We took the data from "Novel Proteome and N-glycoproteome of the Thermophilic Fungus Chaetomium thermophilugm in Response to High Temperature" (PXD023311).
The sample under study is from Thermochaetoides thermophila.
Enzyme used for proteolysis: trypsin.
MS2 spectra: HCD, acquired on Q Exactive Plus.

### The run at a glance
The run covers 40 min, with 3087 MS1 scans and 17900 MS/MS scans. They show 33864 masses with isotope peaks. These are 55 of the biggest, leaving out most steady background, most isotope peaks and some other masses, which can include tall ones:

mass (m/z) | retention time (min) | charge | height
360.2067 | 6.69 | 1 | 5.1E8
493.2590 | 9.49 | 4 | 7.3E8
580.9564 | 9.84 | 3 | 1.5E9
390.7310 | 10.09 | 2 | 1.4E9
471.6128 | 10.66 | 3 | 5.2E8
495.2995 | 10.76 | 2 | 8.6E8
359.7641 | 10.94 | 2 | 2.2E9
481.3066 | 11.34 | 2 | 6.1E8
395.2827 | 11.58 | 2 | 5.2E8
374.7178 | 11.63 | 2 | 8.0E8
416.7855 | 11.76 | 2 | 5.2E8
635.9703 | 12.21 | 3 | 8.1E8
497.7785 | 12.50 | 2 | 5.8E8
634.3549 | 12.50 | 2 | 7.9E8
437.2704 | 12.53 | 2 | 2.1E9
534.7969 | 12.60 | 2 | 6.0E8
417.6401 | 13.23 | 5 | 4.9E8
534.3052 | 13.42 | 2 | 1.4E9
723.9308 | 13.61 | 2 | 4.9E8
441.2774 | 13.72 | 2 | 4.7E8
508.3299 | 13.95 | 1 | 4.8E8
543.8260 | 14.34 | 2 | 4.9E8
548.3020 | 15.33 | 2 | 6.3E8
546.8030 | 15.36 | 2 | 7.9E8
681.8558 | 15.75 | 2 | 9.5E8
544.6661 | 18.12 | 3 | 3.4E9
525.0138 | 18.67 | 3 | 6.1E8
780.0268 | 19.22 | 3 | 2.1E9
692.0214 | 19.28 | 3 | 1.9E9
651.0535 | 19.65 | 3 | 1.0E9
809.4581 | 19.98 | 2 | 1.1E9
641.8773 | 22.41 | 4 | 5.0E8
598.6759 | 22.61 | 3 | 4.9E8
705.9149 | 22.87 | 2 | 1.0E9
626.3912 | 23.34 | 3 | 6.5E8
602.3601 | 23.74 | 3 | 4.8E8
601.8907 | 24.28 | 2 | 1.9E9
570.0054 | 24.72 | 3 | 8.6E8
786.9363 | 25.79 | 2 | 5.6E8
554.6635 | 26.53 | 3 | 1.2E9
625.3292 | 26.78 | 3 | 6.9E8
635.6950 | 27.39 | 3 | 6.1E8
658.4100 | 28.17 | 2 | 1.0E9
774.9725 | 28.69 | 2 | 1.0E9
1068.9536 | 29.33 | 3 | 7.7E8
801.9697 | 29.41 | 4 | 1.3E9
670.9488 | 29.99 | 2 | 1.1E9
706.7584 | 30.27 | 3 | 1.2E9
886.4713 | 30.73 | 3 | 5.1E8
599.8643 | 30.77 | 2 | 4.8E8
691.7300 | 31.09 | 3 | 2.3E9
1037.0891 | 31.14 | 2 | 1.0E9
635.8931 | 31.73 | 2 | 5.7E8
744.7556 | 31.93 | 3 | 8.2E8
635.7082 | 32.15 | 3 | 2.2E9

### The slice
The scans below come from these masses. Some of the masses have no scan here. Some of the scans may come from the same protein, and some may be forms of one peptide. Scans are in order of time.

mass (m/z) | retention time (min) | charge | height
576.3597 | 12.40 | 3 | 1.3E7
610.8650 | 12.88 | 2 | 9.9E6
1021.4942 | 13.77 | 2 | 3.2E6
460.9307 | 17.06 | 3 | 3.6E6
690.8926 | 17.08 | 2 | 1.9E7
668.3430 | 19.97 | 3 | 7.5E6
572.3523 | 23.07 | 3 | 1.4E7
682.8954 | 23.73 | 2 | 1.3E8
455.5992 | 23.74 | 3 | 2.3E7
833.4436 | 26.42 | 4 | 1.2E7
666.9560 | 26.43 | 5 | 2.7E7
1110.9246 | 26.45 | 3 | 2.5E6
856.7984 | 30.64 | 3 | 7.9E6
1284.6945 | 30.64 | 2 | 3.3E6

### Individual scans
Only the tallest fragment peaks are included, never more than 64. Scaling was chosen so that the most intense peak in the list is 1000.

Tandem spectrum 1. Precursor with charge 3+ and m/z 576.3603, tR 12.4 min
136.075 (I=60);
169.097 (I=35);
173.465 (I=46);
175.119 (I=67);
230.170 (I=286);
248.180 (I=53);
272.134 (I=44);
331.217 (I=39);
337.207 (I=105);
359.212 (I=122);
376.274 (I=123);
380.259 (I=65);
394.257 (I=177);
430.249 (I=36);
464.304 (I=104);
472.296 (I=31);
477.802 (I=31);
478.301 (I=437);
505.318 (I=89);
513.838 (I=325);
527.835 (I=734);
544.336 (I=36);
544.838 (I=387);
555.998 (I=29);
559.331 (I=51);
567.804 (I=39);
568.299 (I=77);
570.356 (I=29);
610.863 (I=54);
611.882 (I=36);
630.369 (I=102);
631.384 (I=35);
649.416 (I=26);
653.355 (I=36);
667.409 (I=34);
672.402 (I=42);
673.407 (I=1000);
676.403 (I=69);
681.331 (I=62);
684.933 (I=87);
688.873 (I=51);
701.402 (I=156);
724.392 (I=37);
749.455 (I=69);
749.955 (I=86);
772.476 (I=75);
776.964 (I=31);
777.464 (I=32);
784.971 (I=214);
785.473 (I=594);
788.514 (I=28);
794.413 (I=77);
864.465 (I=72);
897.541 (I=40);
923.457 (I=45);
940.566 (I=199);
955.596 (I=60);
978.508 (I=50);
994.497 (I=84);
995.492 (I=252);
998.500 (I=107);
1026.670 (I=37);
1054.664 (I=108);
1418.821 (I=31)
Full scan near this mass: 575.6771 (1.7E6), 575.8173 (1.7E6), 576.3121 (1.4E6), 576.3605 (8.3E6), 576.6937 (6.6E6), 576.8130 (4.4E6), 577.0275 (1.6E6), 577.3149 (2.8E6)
Peptide call: [TMT6plex]-EAK[TMT6plex]PAVPAEK[TMT6plex]
Chance of being right: 99%
Also possible: none
From: ubiquitinyl hydrolase 1 (CTHT_0063590, G0SEF8, Chaetomium thermophilum)
Assignments:
* 376.274 = y1+
* 505.318 = y2+
* 673.407 = y4+
* 337.207 = y4++
* 772.476 = y5+
* 940.566 = y7+
* 649.416 = y8++
* 684.933 = y9++
* 359.212 = b1+
* 430.249 = b2+
* 394.257 = b3++
* 955.596 = b5+
* 478.301 = b5++
* 1054.664 = b6+
* 527.835 = b6++
* 611.882 = b8++
* 676.403 = b9++
* 559.331 = y3-NH3+
* 331.217 = a1+
* 1026.670 = a6+
* 570.356 = precursor-H2O+++
* 169.097 = int PA
* 230.170 = whole tag

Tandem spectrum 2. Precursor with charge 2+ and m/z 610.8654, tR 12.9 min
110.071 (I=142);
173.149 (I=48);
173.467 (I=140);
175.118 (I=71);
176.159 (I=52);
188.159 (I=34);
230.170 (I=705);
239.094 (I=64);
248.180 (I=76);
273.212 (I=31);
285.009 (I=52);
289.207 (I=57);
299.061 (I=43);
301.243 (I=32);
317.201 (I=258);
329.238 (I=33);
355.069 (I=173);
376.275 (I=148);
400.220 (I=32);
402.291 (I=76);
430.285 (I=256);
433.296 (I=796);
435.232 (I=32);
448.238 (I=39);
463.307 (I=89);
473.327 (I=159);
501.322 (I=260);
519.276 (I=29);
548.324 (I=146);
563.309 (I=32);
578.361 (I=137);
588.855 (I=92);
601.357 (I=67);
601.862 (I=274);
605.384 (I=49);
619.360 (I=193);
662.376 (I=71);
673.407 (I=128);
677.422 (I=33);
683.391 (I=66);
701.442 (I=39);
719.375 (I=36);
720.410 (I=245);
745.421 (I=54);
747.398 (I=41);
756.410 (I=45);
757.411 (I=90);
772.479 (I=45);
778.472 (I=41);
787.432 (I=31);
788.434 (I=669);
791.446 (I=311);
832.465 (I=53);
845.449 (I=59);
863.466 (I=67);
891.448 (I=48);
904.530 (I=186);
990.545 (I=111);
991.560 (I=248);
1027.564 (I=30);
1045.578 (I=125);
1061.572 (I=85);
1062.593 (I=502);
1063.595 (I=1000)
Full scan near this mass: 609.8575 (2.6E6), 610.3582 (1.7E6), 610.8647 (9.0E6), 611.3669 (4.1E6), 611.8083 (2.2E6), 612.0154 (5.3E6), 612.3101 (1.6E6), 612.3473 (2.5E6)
Peptide call: [TMT6plex]-SLATADGK[TMT6plex]
Chance of being right: 99%
Also possible: none
From: ubiquitinyl hydrolase 1 (CTHT_0063590, G0SEF8, Chaetomium thermophilum)
Assignments:
* 376.275 = y1+
* 433.296 = y2+
* 548.324 = y3+
* 619.360 = y4+
* 720.410 = y5+
* 791.446 = y6+
* 904.530 = y7+
* 317.201 = b1+
* 430.285 = b2+
* 501.322 = b3+
* 673.407 = b5+
* 788.434 = b6+
* 845.449 = b7+
* 289.207 = a1+
* 402.291 = a2+
* 473.327 = a3+
* 601.862 = precursor-H2O++
* 230.170 = whole tag

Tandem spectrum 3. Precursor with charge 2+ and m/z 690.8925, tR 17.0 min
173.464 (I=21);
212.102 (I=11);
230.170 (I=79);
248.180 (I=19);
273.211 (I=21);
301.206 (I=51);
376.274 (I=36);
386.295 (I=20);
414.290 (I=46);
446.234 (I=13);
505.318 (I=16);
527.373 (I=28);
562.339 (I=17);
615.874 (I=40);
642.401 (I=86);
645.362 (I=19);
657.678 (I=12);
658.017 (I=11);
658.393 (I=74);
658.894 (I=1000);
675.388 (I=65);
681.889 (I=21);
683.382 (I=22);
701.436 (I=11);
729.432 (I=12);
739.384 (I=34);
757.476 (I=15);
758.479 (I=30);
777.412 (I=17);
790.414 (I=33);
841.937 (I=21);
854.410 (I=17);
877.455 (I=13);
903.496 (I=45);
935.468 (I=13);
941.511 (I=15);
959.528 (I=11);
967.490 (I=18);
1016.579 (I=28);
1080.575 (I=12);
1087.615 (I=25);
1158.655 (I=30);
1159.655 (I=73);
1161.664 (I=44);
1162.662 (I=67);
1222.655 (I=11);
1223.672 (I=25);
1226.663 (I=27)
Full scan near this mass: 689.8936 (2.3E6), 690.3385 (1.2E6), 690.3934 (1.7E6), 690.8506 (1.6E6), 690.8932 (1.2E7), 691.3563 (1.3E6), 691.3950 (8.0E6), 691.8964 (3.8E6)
Peptide call: [TMT6plex]-AILDSM[Oxidation]EK[TMT6plex]
Chance of being right: 99%
Also possible: none
From: Isocitrate dehydrogenase [NAD] subunit 1, mitochondrial (CTHT_0055800, G0SC38, Chaetomium thermophilum)
Assignments:
* 376.274 = y1+
* 505.318 = y2+
* 739.384 = y4+
* 854.410 = y5+
* 967.490 = y6+
* 1080.575 = y7+
* 301.206 = b1+
* 414.290 = b2+
* 527.373 = b3+
* 642.401 = b4+
* 729.432 = b5+
* 675.388 = y4-CH4SO+
* 790.414 = y5-CH4SO+
* 903.496 = y6-CH4SO+
* 1016.579 = y7-CH4SO+
* 941.511 = b7-CH4SO+
* 273.211 = a1+
* 386.295 = a2+
* 701.436 = a5+
* 658.894 = precursor-CH4SO++
* 681.889 = precursor-H2O++
* 230.170 = whole tag

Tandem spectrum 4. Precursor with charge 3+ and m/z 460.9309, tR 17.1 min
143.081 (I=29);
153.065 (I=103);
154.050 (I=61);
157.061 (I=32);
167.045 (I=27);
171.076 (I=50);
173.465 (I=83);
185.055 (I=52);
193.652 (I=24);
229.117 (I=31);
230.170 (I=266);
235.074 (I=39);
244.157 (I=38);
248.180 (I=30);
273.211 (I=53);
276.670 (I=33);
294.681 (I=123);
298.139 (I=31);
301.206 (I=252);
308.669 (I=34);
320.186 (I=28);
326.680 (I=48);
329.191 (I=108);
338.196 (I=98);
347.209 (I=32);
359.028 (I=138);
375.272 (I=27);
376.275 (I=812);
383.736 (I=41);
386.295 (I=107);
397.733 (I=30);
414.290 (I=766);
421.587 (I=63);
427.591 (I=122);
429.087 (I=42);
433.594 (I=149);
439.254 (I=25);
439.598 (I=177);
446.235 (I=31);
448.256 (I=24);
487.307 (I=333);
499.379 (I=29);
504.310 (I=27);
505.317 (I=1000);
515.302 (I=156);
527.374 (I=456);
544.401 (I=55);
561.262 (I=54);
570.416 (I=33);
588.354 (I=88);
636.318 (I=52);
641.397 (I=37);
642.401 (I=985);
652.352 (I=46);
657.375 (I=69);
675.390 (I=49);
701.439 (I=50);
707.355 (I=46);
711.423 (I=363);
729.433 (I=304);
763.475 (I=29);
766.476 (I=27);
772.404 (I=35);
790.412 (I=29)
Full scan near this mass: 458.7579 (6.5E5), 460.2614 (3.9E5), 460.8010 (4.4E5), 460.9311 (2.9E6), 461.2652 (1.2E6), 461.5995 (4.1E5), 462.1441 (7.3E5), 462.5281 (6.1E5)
Same neutral mass as scan 3, in a different charge state and at about the same time. Recurring here: scan 3's b1+, b2+, b3+, b4+, b5+, y1+ and y2+.
Peptide call: [TMT6plex]-AILDSM[Oxidation]EK[TMT6plex]
Chance of being right: 99%
Also possible: none
From: Isocitrate dehydrogenase [NAD] subunit 1, mitochondrial (CTHT_0055800, G0SC38, Chaetomium thermophilum)
Assignments:
* 376.275 = y1+
* 505.317 = y2+
* 652.352 = y3+
* 326.680 = y3++
* 301.206 = b1+
* 414.290 = b2+
* 527.374 = b3+
* 642.401 = b4+
* 729.433 = b5+
* 487.307 = y2-H2O+
* 244.157 = y2-H2O++
* 588.354 = y3-CH4SO+
* 294.681 = y3-CH4SO++
* 675.390 = y4-CH4SO+
* 790.412 = y5-CH4SO+
* 711.423 = b5-H2O+
* 273.211 = a1+
* 386.295 = a2+
* 499.379 = a3+
* 701.439 = a5+
* 439.598 = precursor-CH4SO+++
* 229.117 = int LD
* 235.074 = int SM[Oxidation]
* 230.170 = whole tag

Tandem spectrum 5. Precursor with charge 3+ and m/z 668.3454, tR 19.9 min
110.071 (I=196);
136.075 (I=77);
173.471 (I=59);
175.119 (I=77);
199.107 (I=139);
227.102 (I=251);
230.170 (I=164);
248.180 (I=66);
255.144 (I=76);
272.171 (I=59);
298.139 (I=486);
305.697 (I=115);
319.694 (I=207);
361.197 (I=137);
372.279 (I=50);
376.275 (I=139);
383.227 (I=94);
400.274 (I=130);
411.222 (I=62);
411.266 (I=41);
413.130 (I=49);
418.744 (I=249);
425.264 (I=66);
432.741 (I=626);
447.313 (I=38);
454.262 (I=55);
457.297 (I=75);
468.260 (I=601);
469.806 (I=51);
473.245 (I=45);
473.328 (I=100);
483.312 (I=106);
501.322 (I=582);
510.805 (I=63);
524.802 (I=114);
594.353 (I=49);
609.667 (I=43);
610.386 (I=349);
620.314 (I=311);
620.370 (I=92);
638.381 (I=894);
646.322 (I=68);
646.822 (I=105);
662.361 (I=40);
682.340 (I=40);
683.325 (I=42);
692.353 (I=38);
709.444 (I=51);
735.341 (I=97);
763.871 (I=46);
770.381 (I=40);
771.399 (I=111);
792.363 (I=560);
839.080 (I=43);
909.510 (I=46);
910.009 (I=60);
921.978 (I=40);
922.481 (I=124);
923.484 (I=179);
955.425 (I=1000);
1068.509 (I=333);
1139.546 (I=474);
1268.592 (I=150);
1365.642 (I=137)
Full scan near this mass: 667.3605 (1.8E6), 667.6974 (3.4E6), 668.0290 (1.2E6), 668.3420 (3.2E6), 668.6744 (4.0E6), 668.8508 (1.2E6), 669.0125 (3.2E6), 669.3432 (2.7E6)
Peptide call: [TMT6plex]-GLTHPEAIYGDFNSPR
Chance of being right: 99%
Also possible: none
From: ubiquitinyl hydrolase 1 (CTHT_0063590, G0SEF8, Chaetomium thermophilum)
Assignments:
* 175.119 = y1+
* 272.171 = y2+
* 473.245 = y4+
* 620.314 = y5+
* 735.341 = y6+
* 792.363 = y7+
* 955.425 = y8+
* 1068.509 = y9+
* 1139.546 = y10+
* 1268.592 = y11+
* 1365.642 = y12+
* 683.325 = y12++
* 400.274 = b2+
* 501.322 = b3+
* 638.381 = b4+
* 319.694 = b4++
* 432.741 = b6++
* 468.260 = b7++
* 524.802 = b8++
* 692.353 = b11++
* 255.144 = y2-NH3+
* 483.312 = b3-H2O+
* 620.370 = b4-H2O+
* 372.279 = a2+
* 473.328 = a3+
* 610.386 = a4+
* 199.107 = int PE-CO
* 227.102 = int PE
* 298.139 = int PEA
* 411.222 = int PEAI
* 110.071 = imm(H)
* 136.075 = imm(Y)
* 230.170 = whole tag

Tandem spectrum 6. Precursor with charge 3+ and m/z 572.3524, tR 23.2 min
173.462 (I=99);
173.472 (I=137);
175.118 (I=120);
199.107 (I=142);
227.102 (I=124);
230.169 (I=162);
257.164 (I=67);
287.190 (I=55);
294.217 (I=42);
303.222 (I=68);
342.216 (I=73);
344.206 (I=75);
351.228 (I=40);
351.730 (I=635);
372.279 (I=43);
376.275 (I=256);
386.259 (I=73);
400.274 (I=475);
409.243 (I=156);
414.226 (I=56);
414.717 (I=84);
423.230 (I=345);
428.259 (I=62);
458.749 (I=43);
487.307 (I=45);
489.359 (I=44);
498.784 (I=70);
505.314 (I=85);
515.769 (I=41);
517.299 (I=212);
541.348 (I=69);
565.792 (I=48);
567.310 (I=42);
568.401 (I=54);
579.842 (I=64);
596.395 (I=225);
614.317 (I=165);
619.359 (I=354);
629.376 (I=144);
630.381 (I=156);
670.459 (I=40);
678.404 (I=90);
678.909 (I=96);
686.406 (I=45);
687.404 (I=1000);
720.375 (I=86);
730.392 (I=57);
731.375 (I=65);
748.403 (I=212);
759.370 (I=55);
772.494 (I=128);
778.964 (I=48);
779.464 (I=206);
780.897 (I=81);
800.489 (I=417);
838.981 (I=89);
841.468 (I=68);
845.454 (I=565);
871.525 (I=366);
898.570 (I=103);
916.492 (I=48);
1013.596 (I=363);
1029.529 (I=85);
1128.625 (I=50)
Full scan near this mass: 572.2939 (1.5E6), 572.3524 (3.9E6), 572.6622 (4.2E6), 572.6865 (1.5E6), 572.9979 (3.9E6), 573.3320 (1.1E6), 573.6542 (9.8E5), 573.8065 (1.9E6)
Peptide call: [TMT6plex]-K[TMT6plex]N[Deamidated]DVELVVLAR
Chance of being right: 99%
Also possible: none
From: Formyltetrahydrofolate deformylase-like protein (CTHT_0010500, G0S0M1, Chaetomium thermophilum)
Assignments:
* 175.118 = y1+
* 670.459 = y6+
* 898.570 = y8+
* 1013.596 = y9+
* 1128.625 = y10+
* 294.217 = b1++
* 351.730 = b2++
* 409.243 = b3++
* 579.842 = b6++
* 629.376 = b7++
* 678.909 = b8++
* 342.216 = y3-NH3+
* 498.784 = y9-NH3++
* 230.169 = whole tag

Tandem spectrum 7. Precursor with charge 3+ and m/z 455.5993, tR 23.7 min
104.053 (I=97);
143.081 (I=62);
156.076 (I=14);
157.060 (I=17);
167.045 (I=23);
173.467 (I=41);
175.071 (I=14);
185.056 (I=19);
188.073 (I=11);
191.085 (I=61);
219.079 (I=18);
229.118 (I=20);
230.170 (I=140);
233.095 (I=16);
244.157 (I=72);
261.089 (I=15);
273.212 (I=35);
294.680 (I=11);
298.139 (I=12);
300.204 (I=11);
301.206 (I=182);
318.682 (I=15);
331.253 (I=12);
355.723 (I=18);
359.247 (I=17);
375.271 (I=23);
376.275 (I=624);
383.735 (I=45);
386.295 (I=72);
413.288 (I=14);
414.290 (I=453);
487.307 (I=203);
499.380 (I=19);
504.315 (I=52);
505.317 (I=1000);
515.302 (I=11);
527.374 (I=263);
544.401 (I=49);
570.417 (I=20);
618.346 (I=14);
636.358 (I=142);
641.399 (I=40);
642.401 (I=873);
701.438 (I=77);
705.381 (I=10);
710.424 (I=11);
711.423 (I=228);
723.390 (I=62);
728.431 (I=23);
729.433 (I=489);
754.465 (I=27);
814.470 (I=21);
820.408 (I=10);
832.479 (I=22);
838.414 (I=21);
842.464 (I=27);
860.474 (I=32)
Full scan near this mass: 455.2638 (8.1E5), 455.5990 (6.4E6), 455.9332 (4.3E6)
Against scan 3, the neutral mass is about 15.99 Da lighter. Recurring here: that scan's b1+, b2+, b3+, b4+, b5+, y1+ and y2+. Moved by the same mass: scan 3's y4+ to 723.390, y5+ to 838.414.
Peptide call: [TMT6plex]-AILDSMEK[TMT6plex]
Chance of being right: 99%
Also possible: none
From: Isocitrate dehydrogenase [NAD] subunit 1, mitochondrial (CTHT_0055800, G0SC38, Chaetomium thermophilum)
Assignments:
* 376.275 = y1+
* 505.317 = y2+
* 636.358 = y3+
* 318.682 = y3++
* 723.390 = y4+
* 838.414 = y5+
* 301.206 = b1+
* 414.290 = b2+
* 527.374 = b3+
* 642.401 = b4+
* 729.433 = b5+
* 860.474 = b6+
* 359.247 = y1-NH3+
* 487.307 = y2-H2O+
* 244.157 = y2-H2O++
* 618.346 = y3-H2O+
* 705.381 = y4-H2O+
* 820.408 = y5-H2O+
* 711.423 = b5-H2O+
* 842.464 = b6-H2O+
* 273.212 = a1+
* 386.295 = a2+
* 499.380 = a3+
* 701.438 = a5+
* 832.479 = a6+
* 191.085 = int SM-CO
* 219.079 = int SM
* 229.118 = int LD
* 233.095 = int ME-CO
* 261.089 = int ME
* 104.053 = imm(M)
* 230.170 = whole tag

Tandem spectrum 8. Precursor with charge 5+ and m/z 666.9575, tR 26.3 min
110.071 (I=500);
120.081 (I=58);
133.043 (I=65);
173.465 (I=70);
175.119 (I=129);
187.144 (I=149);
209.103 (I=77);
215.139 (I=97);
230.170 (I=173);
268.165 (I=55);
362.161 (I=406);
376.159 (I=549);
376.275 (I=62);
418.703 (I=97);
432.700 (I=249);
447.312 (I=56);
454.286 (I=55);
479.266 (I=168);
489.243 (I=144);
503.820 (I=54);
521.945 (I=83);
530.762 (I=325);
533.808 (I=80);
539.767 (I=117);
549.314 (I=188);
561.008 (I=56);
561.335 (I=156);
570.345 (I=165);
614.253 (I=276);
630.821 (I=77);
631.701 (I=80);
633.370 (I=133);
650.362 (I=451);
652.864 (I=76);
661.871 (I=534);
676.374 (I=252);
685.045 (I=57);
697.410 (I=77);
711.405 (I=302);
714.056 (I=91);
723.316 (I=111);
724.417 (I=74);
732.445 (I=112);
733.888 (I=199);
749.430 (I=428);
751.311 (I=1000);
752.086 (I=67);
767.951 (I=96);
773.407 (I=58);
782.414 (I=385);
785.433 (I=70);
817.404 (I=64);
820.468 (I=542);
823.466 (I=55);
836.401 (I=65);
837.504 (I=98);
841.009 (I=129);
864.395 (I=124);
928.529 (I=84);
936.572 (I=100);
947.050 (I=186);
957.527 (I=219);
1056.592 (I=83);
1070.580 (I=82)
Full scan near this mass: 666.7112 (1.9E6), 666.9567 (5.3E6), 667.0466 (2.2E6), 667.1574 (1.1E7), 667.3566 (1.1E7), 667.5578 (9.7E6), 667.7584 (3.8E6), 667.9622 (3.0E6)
Peptide call: [Acetyl]-ANDRDHILTLSC[Carbamidomethyl]PDK[TMT6plex]PGIVHAVTGVFAR
Chance of being right: 99%
Also possible: none
From: Formyltetrahydrofolate deformylase-like protein (CTHT_0010500, G0S0M1, Chaetomium thermophilum)
Assignments:
* 175.119 = y1+
* 549.314 = y5+
* 650.362 = y6+
* 749.430 = y7+
* 820.468 = y8+
* 957.527 = y9+
* 479.266 = y9++
* 1056.592 = y10+
* 841.009 = y14++
* 561.008 = y14+++
* 947.050 = y16++
* 631.701 = y16+++
* 685.045 = y17+++
* 1070.580 = y18++
* 714.056 = y18+++
* 785.433 = y20+++
* 614.253 = b5+
* 751.311 = b6+
* 376.159 = b6++
* 864.395 = b7+
* 432.700 = b7++
* 489.243 = b8++
* 539.767 = b9++
* 530.762 = b9-H2O++
* 630.821 = b11-H2O++
* 723.316 = a6+
* 836.401 = a7+
* 187.144 = int LT-CO
* 209.103 = int HA
* 215.139 = int LT
* 268.165 = int PGI
* 570.345 = int PDK[TMT6plex]
* 724.417 = int PDK[TMT6plex]PG
* 837.504 = int PDK[TMT6plex]PGI
* 110.071 = imm(H)
* 120.081 = imm(F)
* 133.043 = imm(C(cam))
* 230.170 = whole tag

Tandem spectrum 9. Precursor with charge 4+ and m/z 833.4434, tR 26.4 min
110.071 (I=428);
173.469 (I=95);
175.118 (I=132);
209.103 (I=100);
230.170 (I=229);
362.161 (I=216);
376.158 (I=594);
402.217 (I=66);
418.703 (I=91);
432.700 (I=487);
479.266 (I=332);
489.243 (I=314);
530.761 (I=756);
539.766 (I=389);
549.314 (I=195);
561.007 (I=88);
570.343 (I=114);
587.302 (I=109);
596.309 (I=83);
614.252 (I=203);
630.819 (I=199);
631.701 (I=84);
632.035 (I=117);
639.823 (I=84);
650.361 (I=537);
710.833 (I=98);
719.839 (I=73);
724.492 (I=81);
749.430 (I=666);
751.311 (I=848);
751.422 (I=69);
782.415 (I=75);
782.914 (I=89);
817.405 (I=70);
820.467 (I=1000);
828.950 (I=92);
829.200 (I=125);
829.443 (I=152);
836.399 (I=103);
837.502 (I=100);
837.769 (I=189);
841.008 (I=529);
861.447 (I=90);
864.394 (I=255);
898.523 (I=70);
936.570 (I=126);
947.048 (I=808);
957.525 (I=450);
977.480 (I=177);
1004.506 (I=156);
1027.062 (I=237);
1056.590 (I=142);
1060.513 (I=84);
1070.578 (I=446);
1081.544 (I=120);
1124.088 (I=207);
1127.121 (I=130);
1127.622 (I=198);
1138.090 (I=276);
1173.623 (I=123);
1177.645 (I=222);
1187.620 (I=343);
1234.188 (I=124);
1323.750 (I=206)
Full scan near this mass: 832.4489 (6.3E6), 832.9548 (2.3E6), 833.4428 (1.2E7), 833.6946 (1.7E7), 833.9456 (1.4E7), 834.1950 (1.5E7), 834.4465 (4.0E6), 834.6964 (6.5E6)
The same neutral mass as scan 8, at another charge and at about the same time. Recurring here: that scan's y9+, y9++, y10+, y14++, y14+++, y16++, y16+++ and y18++.
Peptide call: [Acetyl]-ANDRDHILTLSC[Carbamidomethyl]PDK[TMT6plex]PGIVHAVTGVFAR
Chance of being right: 99%
Also possible: none
From: Formyltetrahydrofolate deformylase-like protein (CTHT_0010500, G0S0M1, Chaetomium thermophilum)
Assignments:
* 175.118 = y1+
* 549.314 = y5+
* 650.361 = y6+
* 749.430 = y7+
* 820.467 = y8+
* 957.525 = y9+
* 479.266 = y9++
* 1056.590 = y10+
* 1323.750 = y13+
* 841.008 = y14++
* 561.007 = y14+++
* 898.523 = y15++
* 947.048 = y16++
* 631.701 = y16+++
* 1027.062 = y17++
* 1070.578 = y18++
* 1127.121 = y19++
* 1177.645 = y20++
* 1234.188 = y21++
* 614.252 = b5+
* 751.311 = b6+
* 376.158 = b6++
* 864.394 = b7+
* 432.700 = b7++
* 977.480 = b8+
* 489.243 = b8++
* 539.766 = b9++
* 596.309 = b10++
* 639.823 = b11++
* 719.839 = b12++
* 1004.506 = b15++
* 1081.544 = b17++
* 1138.090 = b18++
* 1187.620 = b19++
* 837.769 = b20+++
* 861.447 = b21+++
* 1060.513 = b9-H2O+
* 530.761 = b9-H2O++
* 587.302 = b10-H2O++
* 630.819 = b11-H2O++
* 710.833 = b12-H2O++
* 836.399 = a7+
* 209.103 = int HA
* 570.343 = int PDK[TMT6plex]
* 837.502 = int PDK[TMT6plex]PGI
* 110.071 = imm(H)
* 230.170 = whole tag
* 632.035 = y16+++ M+1
* 1127.622 = y19++ M+1

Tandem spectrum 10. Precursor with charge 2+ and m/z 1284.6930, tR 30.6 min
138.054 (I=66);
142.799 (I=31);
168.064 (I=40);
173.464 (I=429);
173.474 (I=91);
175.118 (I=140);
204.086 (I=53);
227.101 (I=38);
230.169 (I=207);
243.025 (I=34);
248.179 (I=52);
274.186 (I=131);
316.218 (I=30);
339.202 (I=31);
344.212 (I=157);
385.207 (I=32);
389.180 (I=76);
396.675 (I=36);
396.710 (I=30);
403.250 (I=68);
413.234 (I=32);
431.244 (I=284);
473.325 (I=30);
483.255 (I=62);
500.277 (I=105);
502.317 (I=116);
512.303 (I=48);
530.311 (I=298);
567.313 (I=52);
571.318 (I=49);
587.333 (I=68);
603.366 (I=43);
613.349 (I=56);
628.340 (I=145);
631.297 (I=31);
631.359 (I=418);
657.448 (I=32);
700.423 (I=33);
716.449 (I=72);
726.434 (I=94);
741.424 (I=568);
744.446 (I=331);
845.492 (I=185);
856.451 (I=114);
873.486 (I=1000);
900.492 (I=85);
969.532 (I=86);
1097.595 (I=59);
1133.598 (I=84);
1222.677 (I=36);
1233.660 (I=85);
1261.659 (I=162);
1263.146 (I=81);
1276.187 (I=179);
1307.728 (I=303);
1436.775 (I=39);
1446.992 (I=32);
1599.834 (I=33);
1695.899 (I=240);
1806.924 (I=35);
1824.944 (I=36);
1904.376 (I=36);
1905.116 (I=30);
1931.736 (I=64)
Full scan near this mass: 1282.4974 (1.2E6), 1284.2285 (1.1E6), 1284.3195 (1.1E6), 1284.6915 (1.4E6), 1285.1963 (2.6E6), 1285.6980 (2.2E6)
Peptide call: [TMT6plex]-NSVTLEPYQPLQLDIGAPEVR
Chance of being right: 99%
Also possible: none
From: ubiquitinyl hydrolase 1 (CTHT_0063590, G0SEF8, Chaetomium thermophilum)
Assignments:
* 175.118 = y1+
* 274.186 = y2+
* 500.277 = y4+
* 571.318 = y5+
* 628.340 = y6+
* 741.424 = y7+
* 856.451 = y8+
* 969.532 = y9+
* 1097.595 = y10+
* 1307.728 = y12+
* 1695.899 = y15+
* 1824.944 = y16+
* 344.212 = b1+
* 431.244 = b2+
* 530.311 = b3+
* 631.359 = b4+
* 744.446 = b5+
* 873.486 = b6+
* 1133.598 = b8+
* 1261.659 = b9+
* 483.255 = y4-NH3+
* 1806.924 = y16-H2O+
* 413.234 = b2-H2O+
* 512.303 = b3-H2O+
* 613.349 = b4-H2O+
* 726.434 = b5-H2O+
* 316.218 = a1+
* 403.250 = a2+
* 502.317 = a3+
* 603.366 = a4+
* 716.449 = a5+
* 845.492 = a6+
* 1233.660 = a9+
* 1276.187 = precursor-NH3++
* 227.101 = int EP
* 339.202 = int QPL
* 389.180 = int PYQ
* 567.313 = int PLQLD
* 230.169 = whole tag

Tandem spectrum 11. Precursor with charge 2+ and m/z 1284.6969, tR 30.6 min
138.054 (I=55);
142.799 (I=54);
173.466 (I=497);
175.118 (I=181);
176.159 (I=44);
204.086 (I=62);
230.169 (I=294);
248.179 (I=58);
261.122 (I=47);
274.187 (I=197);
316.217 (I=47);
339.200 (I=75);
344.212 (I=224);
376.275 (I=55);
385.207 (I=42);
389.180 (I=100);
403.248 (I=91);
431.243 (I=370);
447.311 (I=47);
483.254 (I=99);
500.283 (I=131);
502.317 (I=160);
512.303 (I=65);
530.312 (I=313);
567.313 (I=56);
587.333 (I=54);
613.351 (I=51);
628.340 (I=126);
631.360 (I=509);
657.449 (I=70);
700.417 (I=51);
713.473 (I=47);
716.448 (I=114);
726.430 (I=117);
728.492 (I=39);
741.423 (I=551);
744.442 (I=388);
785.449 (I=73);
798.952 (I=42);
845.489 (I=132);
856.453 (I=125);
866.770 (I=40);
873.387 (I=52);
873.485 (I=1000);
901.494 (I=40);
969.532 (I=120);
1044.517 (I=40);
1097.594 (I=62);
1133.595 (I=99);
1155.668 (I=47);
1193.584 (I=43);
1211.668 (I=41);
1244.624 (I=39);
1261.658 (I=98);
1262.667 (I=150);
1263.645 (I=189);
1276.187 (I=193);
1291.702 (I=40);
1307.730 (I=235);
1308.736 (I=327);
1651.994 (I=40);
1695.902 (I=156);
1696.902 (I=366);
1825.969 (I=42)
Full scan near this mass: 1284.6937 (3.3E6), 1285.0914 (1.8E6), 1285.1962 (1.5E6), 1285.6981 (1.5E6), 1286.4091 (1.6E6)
Same precursor as scan 10 and at about the same time. Shared peaks include scan 10's y4+, y6+, y7+, y8+, y9+, y10+, y12+ and y15+.
Peptide call: [TMT6plex]-NSVTLEPYQPLQLDIGAPEVR
Chance of being right: 99%
Also possible: none
From: ubiquitinyl hydrolase 1 (CTHT_0063590, G0SEF8, Chaetomium thermophilum)
Assignments:
* 175.118 = y1+
* 274.187 = y2+
* 500.283 = y4+
* 628.340 = y6+
* 741.423 = y7+
* 856.453 = y8+
* 969.532 = y9+
* 1097.594 = y10+
* 1307.730 = y12+
* 1695.902 = y15+
* 344.212 = b1+
* 431.243 = b2+
* 530.312 = b3+
* 631.360 = b4+
* 744.442 = b5+
* 873.485 = b6+
* 1133.595 = b8+
* 1261.658 = b9+
* 483.254 = y4-NH3+
* 512.303 = b3-H2O+
* 613.351 = b4-H2O+
* 726.430 = b5-H2O+
* 1244.624 = b9-NH3+
* 316.217 = a1+
* 403.248 = a2+
* 502.317 = a3+
* 716.448 = a5+
* 845.489 = a6+
* 1276.187 = precursor-NH3++
* 261.122 = int PY
* 339.200 = int QPL
* 389.180 = int PYQ
* 567.313 = int PLQLD
* 230.169 = whole tag
* 1262.667 = b9+ M+1
* 1308.736 = y12+ M+1

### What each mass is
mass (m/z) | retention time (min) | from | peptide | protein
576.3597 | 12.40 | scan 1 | [TMT6plex]-EAK[TMT6plex]PAVPAEK[TMT6plex] | ubiquitinyl hydrolase 1 (G0SEF8)
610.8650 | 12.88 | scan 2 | [TMT6plex]-SLATADGK[TMT6plex] | ubiquitinyl hydrolase 1 (G0SEF8)
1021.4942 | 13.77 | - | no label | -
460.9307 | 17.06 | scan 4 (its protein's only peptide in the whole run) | [TMT6plex]-AILDSM[Oxidation]EK[TMT6plex] | Isocitrate dehydrogenase [NAD] subunit 1, mitochondrial (G0SC38) (rests on one peptide)
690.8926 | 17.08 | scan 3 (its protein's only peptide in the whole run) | [TMT6plex]-AILDSM[Oxidation]EK[TMT6plex] | Isocitrate dehydrogenase [NAD] subunit 1, mitochondrial (G0SC38) (rests on one peptide)
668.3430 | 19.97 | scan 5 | [TMT6plex]-GLTHPEAIYGDFNSPR | ubiquitinyl hydrolase 1 (G0SEF8)
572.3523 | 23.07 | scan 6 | [TMT6plex]-K[TMT6plex]N[Deamidated]DVELVVLAR | Formyltetrahydrofolate deformylase-like protein (G0S0M1)
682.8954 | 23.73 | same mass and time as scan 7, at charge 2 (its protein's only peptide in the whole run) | [TMT6plex]-AILDSMEK[TMT6plex] | Isocitrate dehydrogenase [NAD] subunit 1, mitochondrial (G0SC38) (rests on one peptide)
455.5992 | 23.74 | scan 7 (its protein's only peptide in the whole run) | [TMT6plex]-AILDSMEK[TMT6plex] | Isocitrate dehydrogenase [NAD] subunit 1, mitochondrial (G0SC38) (rests on one peptide)
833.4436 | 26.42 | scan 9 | [Acetyl]-ANDRDHILTLSC[Carbamidomethyl]PDK[TMT6plex]PGIVHAVTGVFAR | Formyltetrahydrofolate deformylase-like protein (G0S0M1)
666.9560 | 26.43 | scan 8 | [Acetyl]-ANDRDHILTLSC[Carbamidomethyl]PDK[TMT6plex]PGIVHAVTGVFAR | Formyltetrahydrofolate deformylase-like protein (G0S0M1)
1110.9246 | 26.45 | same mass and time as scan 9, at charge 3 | [Acetyl]-ANDRDHILTLSC[Carbamidomethyl]PDK[TMT6plex]PGIVHAVTGVFAR | Formyltetrahydrofolate deformylase-like protein (G0S0M1)
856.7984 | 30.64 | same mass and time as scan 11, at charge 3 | [TMT6plex]-NSVTLEPYQPLQLDIGAPEVR | ubiquitinyl hydrolase 1 (G0SEF8)
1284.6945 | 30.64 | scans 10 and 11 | [TMT6plex]-NSVTLEPYQPLQLDIGAPEVR | ubiquitinyl hydrolase 1 (G0SEF8)

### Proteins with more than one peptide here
- Scans 1, 2, 5, 10 and 11: 4 peptides of ubiquitinyl hydrolase 1 (CTHT_0063590, G0SEF8, Chaetomium thermophilum). These scans cover residues 424-433, 757-777, 785-800 and 934-941 of its 1016 residues.
- Scans 6, 8 and 9: 2 peptides of Formyltetrahydrofolate deformylase-like protein (CTHT_0010500, G0S0M1, Chaetomium thermophilum). These scans cover residues 2-29 and 162-172 of its 285 residues.